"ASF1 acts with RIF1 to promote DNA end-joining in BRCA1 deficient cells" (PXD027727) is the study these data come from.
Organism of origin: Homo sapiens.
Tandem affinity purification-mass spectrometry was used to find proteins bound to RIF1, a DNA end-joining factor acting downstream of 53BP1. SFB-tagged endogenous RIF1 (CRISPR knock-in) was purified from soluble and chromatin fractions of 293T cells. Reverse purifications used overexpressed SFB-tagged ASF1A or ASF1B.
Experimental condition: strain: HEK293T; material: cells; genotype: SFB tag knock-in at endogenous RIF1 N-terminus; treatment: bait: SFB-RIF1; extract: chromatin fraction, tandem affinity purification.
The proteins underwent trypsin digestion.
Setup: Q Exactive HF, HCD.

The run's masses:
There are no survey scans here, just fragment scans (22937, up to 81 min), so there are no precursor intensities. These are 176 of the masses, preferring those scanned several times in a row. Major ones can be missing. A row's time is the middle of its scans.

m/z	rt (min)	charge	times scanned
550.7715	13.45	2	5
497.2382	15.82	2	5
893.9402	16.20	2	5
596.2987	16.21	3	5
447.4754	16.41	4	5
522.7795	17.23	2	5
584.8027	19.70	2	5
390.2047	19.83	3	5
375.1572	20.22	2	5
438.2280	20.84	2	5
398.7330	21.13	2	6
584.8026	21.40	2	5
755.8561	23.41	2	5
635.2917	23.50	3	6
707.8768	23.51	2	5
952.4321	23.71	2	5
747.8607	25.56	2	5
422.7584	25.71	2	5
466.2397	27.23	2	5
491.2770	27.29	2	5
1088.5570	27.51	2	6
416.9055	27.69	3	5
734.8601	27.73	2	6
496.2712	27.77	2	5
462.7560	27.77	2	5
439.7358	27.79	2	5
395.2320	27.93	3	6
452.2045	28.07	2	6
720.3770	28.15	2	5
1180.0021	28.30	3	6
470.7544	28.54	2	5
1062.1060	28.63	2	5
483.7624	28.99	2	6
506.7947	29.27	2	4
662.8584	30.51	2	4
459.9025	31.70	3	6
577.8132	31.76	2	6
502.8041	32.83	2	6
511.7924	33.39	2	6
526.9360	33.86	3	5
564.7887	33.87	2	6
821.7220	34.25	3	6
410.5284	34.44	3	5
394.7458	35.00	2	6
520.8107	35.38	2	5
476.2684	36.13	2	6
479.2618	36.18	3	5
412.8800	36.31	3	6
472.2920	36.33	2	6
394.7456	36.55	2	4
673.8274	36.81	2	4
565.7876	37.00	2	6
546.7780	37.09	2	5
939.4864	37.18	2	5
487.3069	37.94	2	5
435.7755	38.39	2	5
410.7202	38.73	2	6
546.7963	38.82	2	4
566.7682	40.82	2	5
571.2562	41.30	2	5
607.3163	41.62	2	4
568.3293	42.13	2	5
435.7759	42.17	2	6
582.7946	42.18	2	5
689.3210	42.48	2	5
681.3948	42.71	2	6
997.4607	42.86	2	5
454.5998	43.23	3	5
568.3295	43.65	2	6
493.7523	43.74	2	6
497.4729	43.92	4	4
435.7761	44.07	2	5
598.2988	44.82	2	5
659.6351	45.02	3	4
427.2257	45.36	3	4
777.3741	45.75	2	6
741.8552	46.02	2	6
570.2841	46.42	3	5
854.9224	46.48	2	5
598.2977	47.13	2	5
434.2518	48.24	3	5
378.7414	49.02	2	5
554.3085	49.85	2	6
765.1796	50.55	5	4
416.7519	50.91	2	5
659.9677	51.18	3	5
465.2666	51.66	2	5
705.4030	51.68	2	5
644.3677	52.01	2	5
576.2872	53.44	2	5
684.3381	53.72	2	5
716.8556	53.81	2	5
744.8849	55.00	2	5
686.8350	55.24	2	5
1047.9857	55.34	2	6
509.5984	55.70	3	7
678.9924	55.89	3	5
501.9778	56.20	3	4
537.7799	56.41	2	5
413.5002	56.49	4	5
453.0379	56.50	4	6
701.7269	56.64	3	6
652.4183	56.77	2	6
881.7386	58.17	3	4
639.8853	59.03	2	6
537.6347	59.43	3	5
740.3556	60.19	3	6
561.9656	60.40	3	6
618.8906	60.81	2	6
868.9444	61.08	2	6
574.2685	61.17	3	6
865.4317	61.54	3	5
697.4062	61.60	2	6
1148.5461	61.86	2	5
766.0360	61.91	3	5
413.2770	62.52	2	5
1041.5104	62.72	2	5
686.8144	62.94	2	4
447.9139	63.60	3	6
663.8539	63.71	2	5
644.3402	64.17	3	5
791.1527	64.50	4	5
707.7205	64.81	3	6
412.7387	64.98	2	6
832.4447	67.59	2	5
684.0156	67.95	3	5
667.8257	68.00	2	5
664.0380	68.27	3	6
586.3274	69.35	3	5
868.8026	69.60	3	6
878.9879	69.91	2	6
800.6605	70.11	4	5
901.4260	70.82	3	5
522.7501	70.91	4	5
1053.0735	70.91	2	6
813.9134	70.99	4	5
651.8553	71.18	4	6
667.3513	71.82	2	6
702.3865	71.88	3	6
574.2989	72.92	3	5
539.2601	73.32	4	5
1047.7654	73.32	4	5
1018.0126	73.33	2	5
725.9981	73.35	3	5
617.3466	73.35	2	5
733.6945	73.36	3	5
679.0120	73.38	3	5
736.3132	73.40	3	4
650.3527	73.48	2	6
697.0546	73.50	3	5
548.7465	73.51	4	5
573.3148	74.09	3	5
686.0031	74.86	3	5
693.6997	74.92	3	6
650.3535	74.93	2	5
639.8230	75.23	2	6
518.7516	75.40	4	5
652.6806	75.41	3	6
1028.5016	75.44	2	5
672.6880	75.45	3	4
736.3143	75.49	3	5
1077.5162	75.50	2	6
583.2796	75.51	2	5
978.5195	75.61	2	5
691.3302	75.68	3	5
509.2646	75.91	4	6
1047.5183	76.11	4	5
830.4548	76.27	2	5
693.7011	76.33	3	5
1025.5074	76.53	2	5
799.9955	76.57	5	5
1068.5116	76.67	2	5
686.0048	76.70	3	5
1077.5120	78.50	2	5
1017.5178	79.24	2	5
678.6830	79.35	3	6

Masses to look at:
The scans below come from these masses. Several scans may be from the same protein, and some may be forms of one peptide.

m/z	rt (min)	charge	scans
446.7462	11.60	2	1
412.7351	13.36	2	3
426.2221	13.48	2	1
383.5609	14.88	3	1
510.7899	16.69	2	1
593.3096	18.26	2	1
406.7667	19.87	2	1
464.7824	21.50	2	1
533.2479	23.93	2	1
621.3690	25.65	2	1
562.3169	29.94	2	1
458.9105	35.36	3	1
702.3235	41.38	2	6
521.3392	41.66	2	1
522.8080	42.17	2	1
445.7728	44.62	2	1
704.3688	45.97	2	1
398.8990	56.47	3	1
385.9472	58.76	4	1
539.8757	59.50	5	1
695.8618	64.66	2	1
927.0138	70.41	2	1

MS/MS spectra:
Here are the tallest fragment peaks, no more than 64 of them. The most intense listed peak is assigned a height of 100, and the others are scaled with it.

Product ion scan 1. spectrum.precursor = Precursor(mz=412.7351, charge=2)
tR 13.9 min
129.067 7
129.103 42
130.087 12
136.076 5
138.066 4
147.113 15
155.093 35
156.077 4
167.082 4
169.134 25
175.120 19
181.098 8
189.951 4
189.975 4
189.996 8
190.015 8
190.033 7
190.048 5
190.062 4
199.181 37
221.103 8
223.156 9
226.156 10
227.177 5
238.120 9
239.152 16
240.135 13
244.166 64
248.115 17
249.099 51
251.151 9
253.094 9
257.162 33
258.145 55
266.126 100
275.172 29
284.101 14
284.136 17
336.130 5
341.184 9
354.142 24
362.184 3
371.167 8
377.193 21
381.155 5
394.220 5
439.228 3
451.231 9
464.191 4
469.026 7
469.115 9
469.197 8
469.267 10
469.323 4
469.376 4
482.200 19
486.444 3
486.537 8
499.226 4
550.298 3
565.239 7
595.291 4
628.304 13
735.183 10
Candidate sequences:
* HLEAVQK 0.95
Identified fragments: y1 +K 147.113, y2 +Q 275.172, b2 +HL 251.151, b4 +EA 451.231, b5 +V 550.298, y1-18 129.103, y1-17 130.087, y2-18 257.162, y2-17 258.145, b3-18 362.184, a2 223.156

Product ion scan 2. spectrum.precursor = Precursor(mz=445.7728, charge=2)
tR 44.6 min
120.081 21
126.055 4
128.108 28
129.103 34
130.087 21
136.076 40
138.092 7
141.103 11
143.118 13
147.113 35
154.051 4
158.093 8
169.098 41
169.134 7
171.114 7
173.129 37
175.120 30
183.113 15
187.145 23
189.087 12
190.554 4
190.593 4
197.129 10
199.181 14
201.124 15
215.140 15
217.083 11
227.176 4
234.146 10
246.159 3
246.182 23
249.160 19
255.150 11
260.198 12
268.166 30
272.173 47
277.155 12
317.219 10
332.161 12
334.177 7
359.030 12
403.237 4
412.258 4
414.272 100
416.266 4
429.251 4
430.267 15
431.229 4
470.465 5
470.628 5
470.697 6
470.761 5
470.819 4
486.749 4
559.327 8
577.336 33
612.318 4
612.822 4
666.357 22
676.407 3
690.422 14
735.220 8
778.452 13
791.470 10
Candidate sequences:
* VTLYPAVK 0.99
Identified fragments: y1 +K 147.113, y2 +V 246.182, y3 +A 317.219, y4 +P 414.272, y5 +Y 577.336, y6 +L 690.422, y7 +T 791.470, b2 +VT 201.124, y1-18 129.103, y1-17 130.087, b2-18 183.113, a2 173.129, int PAV 268.166, int YPA 332.161, int YPAV 431.229, immonium Y 136.076

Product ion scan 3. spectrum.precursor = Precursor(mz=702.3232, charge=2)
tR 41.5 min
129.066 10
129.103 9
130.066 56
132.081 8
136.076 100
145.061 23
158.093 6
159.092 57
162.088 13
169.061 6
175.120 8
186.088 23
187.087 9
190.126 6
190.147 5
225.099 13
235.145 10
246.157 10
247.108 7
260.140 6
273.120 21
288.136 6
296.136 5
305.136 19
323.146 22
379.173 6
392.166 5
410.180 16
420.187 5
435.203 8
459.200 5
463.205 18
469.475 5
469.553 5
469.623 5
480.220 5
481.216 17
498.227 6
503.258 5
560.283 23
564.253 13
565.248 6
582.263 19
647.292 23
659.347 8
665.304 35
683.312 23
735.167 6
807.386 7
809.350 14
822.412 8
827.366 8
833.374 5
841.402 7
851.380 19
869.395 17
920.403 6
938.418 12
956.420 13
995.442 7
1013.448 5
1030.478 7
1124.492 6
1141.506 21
Candidate sequences: no confident match

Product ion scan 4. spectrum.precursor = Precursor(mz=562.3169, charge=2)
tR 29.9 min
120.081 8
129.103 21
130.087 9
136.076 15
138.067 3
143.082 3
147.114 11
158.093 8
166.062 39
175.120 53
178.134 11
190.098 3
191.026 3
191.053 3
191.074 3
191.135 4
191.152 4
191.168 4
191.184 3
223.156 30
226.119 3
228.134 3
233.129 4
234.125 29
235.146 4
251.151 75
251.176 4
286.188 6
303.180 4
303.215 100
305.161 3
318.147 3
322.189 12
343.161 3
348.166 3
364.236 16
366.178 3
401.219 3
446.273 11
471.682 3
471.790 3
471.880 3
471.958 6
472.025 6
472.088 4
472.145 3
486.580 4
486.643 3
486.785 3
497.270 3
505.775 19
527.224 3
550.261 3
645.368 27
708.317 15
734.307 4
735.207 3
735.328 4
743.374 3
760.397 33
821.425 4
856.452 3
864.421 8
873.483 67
Candidate sequences:
* IHLDNLDKR 0.99
Identified fragments: y1 +R 175.120, y2 +K 303.215, y5 +NLD 645.368, y6 +D 760.397, y7 +L 873.483, y8(2+) +H 505.775, b2 +IH 251.151, b3 +L 364.236, b7 821.425, y1-17 158.093, y2-17 286.188, y3-17 401.219, y6-17 743.374, y7-17 856.452, a2 223.156, int NL 228.134, int LDN 343.161, int HLD 366.178

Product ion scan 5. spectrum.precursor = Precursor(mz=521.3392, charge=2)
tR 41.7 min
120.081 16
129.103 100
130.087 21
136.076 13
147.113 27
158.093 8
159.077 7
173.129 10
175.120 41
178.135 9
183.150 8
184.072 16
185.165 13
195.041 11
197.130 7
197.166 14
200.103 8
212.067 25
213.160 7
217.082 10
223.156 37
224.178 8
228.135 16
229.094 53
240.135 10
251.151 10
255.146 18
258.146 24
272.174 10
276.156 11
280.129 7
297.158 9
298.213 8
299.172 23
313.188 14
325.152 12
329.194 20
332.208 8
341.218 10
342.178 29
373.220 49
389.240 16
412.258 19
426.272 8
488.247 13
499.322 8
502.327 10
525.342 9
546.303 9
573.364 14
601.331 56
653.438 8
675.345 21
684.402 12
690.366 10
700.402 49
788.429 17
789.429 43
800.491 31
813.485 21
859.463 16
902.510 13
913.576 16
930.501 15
Candidate sequences:
* KLVQALLEK 0.99
Identified fragments: y1 +K 147.113, y2 +E 276.156, y3 +L 389.240, y4 +L 502.327, y5 +A 573.364, y7 +VQ 800.491, y8 +L 913.576, b6 653.438, y1-18 129.103, y1-17 130.087, y2-18 258.146, y6-17 684.402, b2-18 224.178

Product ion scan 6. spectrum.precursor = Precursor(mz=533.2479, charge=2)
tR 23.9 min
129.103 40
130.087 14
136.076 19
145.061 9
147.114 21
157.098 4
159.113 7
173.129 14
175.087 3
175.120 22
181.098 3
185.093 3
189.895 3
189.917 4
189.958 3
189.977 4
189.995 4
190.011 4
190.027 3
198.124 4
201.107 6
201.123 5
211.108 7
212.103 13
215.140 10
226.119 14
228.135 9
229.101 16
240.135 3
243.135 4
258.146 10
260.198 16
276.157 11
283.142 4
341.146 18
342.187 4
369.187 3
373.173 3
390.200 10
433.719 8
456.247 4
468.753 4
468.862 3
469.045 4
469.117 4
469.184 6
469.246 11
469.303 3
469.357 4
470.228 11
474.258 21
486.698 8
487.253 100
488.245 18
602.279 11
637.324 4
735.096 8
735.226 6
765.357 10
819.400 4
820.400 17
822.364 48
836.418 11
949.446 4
Candidate sequences: unknown

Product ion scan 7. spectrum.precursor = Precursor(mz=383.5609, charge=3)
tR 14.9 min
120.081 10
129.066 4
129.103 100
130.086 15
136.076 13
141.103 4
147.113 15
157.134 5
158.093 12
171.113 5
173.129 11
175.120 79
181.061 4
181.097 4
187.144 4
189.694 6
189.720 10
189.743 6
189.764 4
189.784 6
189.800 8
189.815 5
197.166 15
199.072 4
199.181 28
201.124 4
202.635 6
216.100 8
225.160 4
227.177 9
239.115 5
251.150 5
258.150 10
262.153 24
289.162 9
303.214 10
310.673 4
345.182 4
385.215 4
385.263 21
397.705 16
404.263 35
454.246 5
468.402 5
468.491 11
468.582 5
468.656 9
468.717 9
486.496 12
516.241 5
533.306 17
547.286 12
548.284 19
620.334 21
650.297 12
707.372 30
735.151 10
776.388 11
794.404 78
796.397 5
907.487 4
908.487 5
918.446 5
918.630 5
Candidate sequences:
* KLLSSSETKR 0.99
Identified fragments: y1 +R 175.120, y2 +K 303.214, y3 +T 404.263, y3(2+) 202.635, y4 +E 533.306, y5 +S 620.334, y5(2+) 310.673, y6 +S 707.372, y7 +S 794.404, y7(2+) 397.705, y8 +L 907.487, y8(2+) 454.246, y1-17 158.093, y4-18(2+) 258.150, y6-18(2+) 345.182, y7-18 776.388, b2-17 225.160, int LS-28 173.129, int LL-28 199.181, int LS 201.124, int LL 227.177

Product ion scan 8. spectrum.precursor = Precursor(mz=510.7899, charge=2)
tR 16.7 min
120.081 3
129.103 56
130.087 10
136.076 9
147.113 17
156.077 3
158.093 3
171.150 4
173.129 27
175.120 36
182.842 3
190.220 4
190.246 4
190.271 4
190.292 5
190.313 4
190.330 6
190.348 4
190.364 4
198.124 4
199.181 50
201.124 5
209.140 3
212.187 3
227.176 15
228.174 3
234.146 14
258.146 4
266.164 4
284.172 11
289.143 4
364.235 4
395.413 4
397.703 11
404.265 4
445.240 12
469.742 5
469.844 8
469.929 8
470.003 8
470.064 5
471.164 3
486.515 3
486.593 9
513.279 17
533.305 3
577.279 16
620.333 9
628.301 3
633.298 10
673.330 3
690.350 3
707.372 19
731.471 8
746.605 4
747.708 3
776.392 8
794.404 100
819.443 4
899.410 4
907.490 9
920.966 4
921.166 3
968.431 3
Compared with scan 7, the neutral mass is about 128.10 Da lighter. Shared peaks include scan 7's y1, y3, y4, y5, y6, y7, y7(2+) and y8.
Candidate sequences:
* LLSSSETKR 0.99
Identified fragments: y1 +R 175.120, y3 +TK 404.265, y4 +E 533.305, y5 +S 620.333, y6 +S 707.372, y7 +S 794.404, y7(2+) 397.703, y8 +L 907.490, b2 +LL 227.176, y1-17 158.093, y6-17 690.350, y7-18 776.392, y8-18(2+) 445.240, a2 199.181, int LS-28 173.129, int LS 201.124

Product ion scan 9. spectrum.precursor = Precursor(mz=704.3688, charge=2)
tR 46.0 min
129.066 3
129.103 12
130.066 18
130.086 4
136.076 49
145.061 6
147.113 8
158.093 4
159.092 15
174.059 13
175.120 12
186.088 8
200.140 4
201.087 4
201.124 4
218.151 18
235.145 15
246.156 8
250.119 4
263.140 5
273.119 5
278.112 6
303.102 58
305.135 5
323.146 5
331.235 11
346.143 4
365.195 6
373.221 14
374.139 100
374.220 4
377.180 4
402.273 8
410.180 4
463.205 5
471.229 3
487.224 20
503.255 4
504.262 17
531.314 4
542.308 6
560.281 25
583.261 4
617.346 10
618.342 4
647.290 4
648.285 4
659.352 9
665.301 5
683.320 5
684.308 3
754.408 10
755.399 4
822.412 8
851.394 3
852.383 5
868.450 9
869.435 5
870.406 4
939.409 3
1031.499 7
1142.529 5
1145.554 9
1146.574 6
Candidate sequences: no reliable match

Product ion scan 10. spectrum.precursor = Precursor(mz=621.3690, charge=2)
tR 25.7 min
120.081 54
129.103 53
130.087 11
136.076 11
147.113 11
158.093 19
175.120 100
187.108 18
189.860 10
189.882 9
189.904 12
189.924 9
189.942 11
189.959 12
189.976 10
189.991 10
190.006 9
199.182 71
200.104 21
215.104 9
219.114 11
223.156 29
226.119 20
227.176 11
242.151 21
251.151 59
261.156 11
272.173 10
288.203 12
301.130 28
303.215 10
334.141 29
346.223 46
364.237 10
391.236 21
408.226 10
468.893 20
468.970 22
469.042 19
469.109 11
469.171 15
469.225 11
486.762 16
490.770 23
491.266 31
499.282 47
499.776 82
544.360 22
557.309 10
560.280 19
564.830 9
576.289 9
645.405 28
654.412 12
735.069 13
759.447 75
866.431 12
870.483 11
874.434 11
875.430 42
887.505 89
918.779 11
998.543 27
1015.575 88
Candidate sequences:
* LLQQNTQLKR 0.99
Identified fragments: y1 +R 175.120, y2 +K 303.215, y4 +QL 544.360, y5 +T 645.405, y6 +N 759.447, y7 +Q 887.505, y8 +Q 1015.575, y9(2+) +L 564.830, b2 +LL 227.176, y1-17 158.093, y7-17 870.483, y8-17 998.543, y8-18(2+) 499.282, y8-17(2+) 499.776, a2 199.182, int LQ 242.151

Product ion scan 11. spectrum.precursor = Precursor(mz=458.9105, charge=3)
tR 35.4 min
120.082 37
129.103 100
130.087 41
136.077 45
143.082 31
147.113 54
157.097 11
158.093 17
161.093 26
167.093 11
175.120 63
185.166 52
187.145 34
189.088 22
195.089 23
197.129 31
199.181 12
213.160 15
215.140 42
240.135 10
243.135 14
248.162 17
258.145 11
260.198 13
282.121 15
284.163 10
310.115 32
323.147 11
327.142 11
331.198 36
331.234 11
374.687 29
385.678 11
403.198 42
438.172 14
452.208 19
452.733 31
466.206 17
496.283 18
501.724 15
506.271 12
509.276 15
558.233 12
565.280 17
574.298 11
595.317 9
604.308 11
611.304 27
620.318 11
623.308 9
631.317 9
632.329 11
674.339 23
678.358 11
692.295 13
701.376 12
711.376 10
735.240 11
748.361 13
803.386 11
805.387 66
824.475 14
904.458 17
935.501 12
Candidate sequences:
* LN(deam)GHQLENHALK 0.75
* LNGHQ(deam)LENHALK 0.10
These differ only in where the modification sits.
Identified fragments under the best match: y1 +K 147.113, y2 +L 260.198, y3 +A 331.234, y6 +ENH 711.376, y7 +L 824.475, y11(2+) 631.317, y1-18 129.103, y1-17 130.087, y8-17 935.501, y10-17(2+) 565.280, a3 258.145

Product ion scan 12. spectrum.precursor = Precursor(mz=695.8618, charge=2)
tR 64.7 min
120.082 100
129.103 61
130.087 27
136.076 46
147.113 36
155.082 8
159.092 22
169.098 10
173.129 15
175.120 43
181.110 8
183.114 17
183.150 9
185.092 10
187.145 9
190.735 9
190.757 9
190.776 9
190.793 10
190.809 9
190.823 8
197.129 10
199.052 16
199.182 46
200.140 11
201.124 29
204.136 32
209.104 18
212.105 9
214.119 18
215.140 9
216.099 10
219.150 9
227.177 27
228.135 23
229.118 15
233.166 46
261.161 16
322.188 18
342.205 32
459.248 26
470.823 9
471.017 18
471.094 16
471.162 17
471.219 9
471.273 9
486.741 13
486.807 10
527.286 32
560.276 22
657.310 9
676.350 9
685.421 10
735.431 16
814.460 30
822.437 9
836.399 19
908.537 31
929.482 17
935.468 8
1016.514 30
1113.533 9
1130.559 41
Candidate sequences:
* IFNSDELIHFR 0.99
Identified fragments: y1 +R 175.120, y2 +F 322.188, y3 +H 459.248, y5 +LI 685.421, y6 +E 814.460, y7 +D 929.482, y8 +S 1016.514, y9 +N 1130.559, b2 +IF 261.161, y9-17 1113.533, a2 233.166, immonium F 120.082

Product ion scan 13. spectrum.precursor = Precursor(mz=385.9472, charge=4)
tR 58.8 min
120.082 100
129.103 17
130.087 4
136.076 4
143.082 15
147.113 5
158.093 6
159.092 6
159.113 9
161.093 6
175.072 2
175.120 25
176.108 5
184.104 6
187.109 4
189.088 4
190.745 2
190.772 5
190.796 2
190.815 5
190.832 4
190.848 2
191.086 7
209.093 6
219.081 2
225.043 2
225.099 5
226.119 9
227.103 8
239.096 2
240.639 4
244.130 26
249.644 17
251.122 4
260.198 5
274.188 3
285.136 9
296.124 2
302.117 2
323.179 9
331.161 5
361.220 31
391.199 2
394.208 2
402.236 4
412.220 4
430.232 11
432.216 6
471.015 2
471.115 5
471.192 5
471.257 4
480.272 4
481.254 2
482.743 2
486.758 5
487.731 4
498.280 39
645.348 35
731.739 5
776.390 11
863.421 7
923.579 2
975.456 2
Candidate sequences:
* KDSVFTSMFHSVR 0.99
Identified fragments: y1 +R 175.120, y2 +V 274.188, y3 +S 361.220, y4 +H 498.280, y4(2+) 249.644, y5 +F 645.348, y5(2+) 323.179, y6 +M 776.390, y7 +S 863.421, y7(2+) 432.216, y8(2+) +T 482.743, b2 +KD 244.130, b3 +S 331.161, b4 +V 430.232, y1-17 158.093, y4-18 480.272, y4-17 481.254, y4-18(2+) 240.639, b2-18 226.119, b2-17 227.103, b4-18 412.220, a4 402.236, int SV-28 159.113, int TS-28 161.093, int SV 187.109, int TS 189.088, int SM-28 191.086, int SM 219.081, int HS 225.099, int FH 285.136, immonium F 120.082

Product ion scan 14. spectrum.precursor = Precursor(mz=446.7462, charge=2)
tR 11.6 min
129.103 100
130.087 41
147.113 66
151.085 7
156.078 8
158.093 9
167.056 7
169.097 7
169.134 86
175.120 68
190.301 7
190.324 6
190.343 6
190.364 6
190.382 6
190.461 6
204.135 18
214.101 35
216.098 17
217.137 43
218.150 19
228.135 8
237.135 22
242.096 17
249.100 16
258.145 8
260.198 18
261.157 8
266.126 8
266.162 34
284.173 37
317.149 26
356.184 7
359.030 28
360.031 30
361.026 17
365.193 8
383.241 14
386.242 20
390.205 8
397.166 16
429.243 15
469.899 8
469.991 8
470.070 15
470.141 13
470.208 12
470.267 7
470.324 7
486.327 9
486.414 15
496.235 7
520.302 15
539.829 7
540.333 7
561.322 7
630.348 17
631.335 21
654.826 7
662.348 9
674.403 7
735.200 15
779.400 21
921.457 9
Candidate sequences:
* LMQHVHK 0.99
Identified fragments: y1 +K 147.113, y2 +H 284.173, y3 +V 383.241, y4 +H 520.302, y6 +MQ 779.400, y6(2+) 390.205, y1-18 129.103, y1-17 130.087, y2-18 266.162, y5-17 631.335, a2 217.137, int QHV 365.193, int MQH 397.166, int MQHV 496.235

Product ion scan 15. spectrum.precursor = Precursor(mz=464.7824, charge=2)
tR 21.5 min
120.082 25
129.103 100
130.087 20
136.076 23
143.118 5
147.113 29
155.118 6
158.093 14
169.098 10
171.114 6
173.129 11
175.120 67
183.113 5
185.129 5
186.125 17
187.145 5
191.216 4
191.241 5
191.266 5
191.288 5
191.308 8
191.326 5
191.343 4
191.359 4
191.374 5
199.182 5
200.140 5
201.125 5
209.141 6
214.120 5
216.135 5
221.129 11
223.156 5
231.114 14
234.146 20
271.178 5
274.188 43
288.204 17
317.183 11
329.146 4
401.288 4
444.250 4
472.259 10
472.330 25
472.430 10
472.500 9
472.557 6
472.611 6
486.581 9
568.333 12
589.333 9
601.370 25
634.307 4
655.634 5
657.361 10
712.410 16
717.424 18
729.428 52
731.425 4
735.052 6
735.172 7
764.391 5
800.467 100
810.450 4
Candidate sequences:
* KAQEALIR 0.99
Identified fragments: y1 +R 175.120, y2 +I 288.204, y3 +L 401.288, y4 +A 472.330, y5 +E 601.370, y6 +Q 729.428, y7 +A 800.467, b2 +KA 200.140, y1-17 158.093, y2-17 271.178, b2-17 183.113, int AQE 329.146

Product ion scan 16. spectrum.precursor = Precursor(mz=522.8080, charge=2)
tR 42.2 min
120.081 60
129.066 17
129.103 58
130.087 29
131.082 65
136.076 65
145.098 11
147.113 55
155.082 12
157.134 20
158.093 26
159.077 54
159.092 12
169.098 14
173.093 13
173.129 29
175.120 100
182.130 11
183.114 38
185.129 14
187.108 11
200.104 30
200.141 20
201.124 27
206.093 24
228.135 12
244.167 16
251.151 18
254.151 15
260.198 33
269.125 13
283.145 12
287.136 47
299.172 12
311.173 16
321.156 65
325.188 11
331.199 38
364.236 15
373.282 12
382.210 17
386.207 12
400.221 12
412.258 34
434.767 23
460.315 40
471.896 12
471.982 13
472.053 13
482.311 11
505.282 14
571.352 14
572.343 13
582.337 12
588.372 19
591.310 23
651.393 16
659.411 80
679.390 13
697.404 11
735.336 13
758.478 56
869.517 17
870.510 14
Candidate sequences:
* SAQVAQSLLK 0.99
Identified fragments: y1 +K 147.113, y2 +L 260.198, y3 +L 373.282, y4 +S 460.315, y5 +Q 588.372, y6 +A 659.411, y7 +V 758.478, b2 +SA 159.077, b3 +Q 287.136, b4 +V 386.207, y1-18 129.103, y1-17 130.087, y5-17 571.352, y8-17 869.517, y8-18(2+) 434.767, b3-18 269.125, a2 131.082, int AQV 299.172, int AQSL 400.221

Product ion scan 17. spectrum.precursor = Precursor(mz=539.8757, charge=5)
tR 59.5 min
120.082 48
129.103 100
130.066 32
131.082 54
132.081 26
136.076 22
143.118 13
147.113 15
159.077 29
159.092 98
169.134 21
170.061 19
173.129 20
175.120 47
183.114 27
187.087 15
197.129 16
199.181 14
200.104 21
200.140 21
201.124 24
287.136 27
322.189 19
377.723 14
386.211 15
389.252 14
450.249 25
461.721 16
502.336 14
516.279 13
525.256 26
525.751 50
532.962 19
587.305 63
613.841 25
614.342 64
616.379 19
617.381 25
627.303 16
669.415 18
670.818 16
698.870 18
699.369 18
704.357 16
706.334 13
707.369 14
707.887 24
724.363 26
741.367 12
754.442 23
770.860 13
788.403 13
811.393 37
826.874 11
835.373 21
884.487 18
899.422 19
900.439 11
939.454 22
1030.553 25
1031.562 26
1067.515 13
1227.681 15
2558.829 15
Relative to scan 16, the neutral mass is about 1650.74 Da heavier. The peaks in common include scan 16's b2, b3 and b4.
Candidate sequences:
* SAQVAQSLLKEEASWQQSHHQFR 0.99
Identified fragments: y1 +R 175.120, y2 +F 322.189, y3 +Q 450.249, y4 +H 587.305, y5 +H 724.363, y6 +S 811.393, y7 +Q 939.454, y8 +Q 1067.515, y9(2+) +W 627.303, y10(2+) +S 670.818, y11(2+) +A 706.334, y12(2+) +E 770.860, y13(2+) +E 835.373, y14(2+) +K 899.422, y17(3+) +SLL 704.357, b2 +SA 159.077, b3 +Q 287.136, b4 +V 386.211, y7-17(2+) 461.721, y8-18(2+) 525.256, y8-17(2+) 525.751, y13-17(2+) 826.874, a2 131.082, int SL-28 173.129, int SL-18 183.114, int AQ 200.104, int SL 201.124, immonium F 120.082, immonium W 159.092

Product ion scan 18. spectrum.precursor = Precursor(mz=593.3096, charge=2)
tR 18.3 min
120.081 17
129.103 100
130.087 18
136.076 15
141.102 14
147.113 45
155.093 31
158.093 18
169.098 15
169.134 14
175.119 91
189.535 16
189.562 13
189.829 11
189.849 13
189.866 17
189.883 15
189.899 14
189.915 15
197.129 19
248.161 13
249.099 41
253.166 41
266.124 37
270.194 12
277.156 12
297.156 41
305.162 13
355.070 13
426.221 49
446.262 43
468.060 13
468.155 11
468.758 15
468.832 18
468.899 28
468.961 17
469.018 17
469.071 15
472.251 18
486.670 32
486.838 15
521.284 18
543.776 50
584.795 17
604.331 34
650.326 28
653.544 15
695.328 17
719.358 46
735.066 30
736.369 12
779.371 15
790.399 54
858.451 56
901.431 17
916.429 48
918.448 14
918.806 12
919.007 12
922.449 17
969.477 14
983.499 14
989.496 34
Candidate sequences:
* IRHEEAQFR 0.99
Identified fragments: y1 +R 175.119, y4 +AQF 521.284, y5 +E 650.326, y6 +E 779.371, y7 +H 916.429, b2 +IR 270.194, b6 736.369, y1-17 158.093, y2-17 305.162, b2-17 253.166, precursor-17(2+) 584.795, immonium F 120.081

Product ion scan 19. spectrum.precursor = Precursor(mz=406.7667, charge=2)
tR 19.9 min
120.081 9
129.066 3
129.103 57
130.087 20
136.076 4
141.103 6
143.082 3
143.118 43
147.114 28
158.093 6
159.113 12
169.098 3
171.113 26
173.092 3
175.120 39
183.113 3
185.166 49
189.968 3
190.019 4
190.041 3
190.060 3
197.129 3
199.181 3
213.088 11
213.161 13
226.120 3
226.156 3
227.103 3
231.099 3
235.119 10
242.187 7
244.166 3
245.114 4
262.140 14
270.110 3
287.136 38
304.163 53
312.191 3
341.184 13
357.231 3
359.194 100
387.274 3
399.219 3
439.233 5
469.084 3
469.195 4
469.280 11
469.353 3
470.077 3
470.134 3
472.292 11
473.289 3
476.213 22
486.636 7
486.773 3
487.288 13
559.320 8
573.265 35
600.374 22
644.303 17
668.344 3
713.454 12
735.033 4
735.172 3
Candidate sequences:
* VILKPDK 0.99
Identified fragments: y1 +K 147.114, y2 +D 262.140, y3 +P 359.194, y4 +K 487.288, y5 +L 600.374, y6 +I 713.454, y6(2+) 357.231, b2 +VI 213.161, y1-18 129.103, y1-17 130.087, y2-17 245.114, y3-18 341.184, y4-18 469.280, a2 185.166

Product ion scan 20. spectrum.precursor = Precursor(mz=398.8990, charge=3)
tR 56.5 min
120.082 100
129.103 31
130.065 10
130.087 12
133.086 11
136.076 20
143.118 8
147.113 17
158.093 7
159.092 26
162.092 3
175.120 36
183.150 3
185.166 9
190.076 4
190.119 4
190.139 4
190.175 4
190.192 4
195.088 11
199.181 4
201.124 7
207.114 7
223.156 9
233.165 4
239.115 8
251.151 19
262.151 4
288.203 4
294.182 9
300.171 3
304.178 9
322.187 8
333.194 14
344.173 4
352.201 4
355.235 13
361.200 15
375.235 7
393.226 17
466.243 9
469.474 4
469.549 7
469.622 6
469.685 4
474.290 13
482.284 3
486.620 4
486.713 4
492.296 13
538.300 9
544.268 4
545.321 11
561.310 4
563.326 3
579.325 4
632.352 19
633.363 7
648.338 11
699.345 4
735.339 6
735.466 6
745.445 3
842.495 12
Candidate sequences:
* HLAAVASALWR 0.99
Identified fragments: y1 +R 175.120, y2 +W 361.200, y3 +L 474.290, y4 +A 545.321, y5 +S 632.352, y6(2+) +A 352.201, b2 +HL 251.151, b3 +A 322.187, b4 +A 393.226, b5 +V 492.296, b6 +A 563.326, y1-17 158.093, y2-17 344.173, b3-18 304.178, a2 223.156, int LAAV 355.235, immonium W 159.092

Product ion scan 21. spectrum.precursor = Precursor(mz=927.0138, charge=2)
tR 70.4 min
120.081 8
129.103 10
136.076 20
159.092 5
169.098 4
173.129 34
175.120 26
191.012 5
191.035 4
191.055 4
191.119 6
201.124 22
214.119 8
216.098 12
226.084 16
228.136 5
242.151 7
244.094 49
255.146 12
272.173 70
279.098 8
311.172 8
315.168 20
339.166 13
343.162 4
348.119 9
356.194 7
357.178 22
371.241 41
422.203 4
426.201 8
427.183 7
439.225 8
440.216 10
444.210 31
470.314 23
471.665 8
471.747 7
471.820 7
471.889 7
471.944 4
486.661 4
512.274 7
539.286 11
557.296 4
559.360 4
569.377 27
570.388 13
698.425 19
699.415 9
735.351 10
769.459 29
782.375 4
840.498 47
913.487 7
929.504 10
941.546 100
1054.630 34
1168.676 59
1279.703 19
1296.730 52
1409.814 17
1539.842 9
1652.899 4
Candidate sequences:
* TVNELQNLTAAEVVVPR 0.99
Identified fragments: y1 +R 175.120, y2 +P 272.173, y3 +V 371.241, y4 +V 470.314, y5 +V 569.377, y6 +E 698.425, y7 +A 769.459, y8 +A 840.498, y9 +T 941.546, y10 +L 1054.630, y11 +N 1168.676, y12 +Q 1296.730, y13 +L 1409.814, y15 +NE 1652.899, b2 +TV 201.124, b3 +N 315.168, b4 +E 444.210, b5 +L 557.296, y2-17 255.146, y12-17 1279.703, b4-18 426.201, b4-17 427.183, b5-18 539.286, b7-17 782.375, a2 173.129, int VN 214.119, int NE-28 216.098, int NE-18 226.084, int NL 228.136, int LQ 242.151, int NE 244.094, int NEL-18 339.166, int VNE 343.162, int LQN 356.194, int NEL 357.178

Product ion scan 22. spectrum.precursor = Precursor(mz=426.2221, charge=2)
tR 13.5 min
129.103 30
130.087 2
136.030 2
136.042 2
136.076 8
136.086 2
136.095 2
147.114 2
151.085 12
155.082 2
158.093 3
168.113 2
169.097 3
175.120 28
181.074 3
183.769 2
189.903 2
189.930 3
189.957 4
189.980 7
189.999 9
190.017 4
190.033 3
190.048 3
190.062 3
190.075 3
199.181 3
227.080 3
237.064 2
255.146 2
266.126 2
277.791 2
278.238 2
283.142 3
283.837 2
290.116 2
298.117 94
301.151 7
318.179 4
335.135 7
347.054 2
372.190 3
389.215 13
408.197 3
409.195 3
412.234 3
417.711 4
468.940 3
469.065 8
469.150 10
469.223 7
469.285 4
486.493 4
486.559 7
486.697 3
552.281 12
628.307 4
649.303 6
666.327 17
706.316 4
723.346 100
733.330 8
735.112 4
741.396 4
Candidate sequences:
* KGNYAE(me)R 0.90
Identified fragments: y1 +R 175.120, y2 +E(me) 318.179, y3 +A 389.215, y4 +Y 552.281, y5 +N 666.327, y6 +G 723.346, y1-17 158.093, y2-17 301.151, y3-17 372.190, y5-17 649.303, y6-17 706.316, b2-18 168.113, b2-17 169.097, b3-17 283.142, precursor-17(2+) 417.711, int GNY 335.135, immonium Y 136.076

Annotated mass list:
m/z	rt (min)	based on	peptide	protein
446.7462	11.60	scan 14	LMQHVHK	MDN1
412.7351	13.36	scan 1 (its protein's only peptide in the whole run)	HLEAVQK	TRIM41 (rests on one peptide)
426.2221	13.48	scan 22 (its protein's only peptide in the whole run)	KGNYAE(me)R	H2AC18 (or a close relative) (rests on one peptide)
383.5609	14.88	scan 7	KLLSSSETKR	MTA1
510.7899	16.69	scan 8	LLSSSETKR	MTA1
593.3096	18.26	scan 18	IRHEEAQFR	URB2
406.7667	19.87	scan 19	VILKPDK	PRPF8
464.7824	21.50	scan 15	KAQEALIR	URB2
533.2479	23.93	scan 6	unlabelled	-
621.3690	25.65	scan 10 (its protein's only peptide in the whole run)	LLQQNTQLKR	TFAP4 (rests on one peptide)
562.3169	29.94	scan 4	IHLDNLDKR	MDN1
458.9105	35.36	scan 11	LN(deam)GHQLENHALK (site uncertain)	IGF2BP1
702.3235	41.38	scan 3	unlabelled	-
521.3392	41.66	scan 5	KLVQALLEK	MDN1
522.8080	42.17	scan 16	SAQVAQSLLK	MDN1
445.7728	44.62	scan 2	VTLYPAVK	URB2
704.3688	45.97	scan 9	unlabelled	-
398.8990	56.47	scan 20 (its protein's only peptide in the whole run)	HLAAVASALWR	MMS22L (rests on one peptide)
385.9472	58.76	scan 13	KDSVFTSMFHSVR	URB2
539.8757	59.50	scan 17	SAQVAQSLLKEEASWQQSHHQFR	MDN1
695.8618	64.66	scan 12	IFNSDELIHFR	MDN1
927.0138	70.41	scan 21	TVNELQNLTAAEVVVPR	IGF2BP1

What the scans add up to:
- Scans 2, 13, 15 and 18: 4 peptides of Unhealthy ribosome biogenesis protein 2 homolog (URB2, Q14146). These scans cover residues 380-388, 447-454, 1195-1207 and 1460-1467 of its 1524 residues.
- Scans 4, 5, 12, 14, 16 and 17: 6 peptides of Midasin (MDN1, Q9NU22). These scans cover residues 209-219, 471-479, 767-773, 2406-2414 and 3361-3383 of its 5596 residues.
- Scans 7 and 8: 2 peptides of Metastasis-associated protein MTA1 (MTA1, Q13330). These scans cover residues 670-679 of its 715 residues.
- Scans 11 and 21: 2 peptides of Insulin-like growth factor 2 mRNA-binding protein 1 (IGF2BP1, Q9NZI8). These scans cover residues 139-150 and 509-525 of its 577 residues.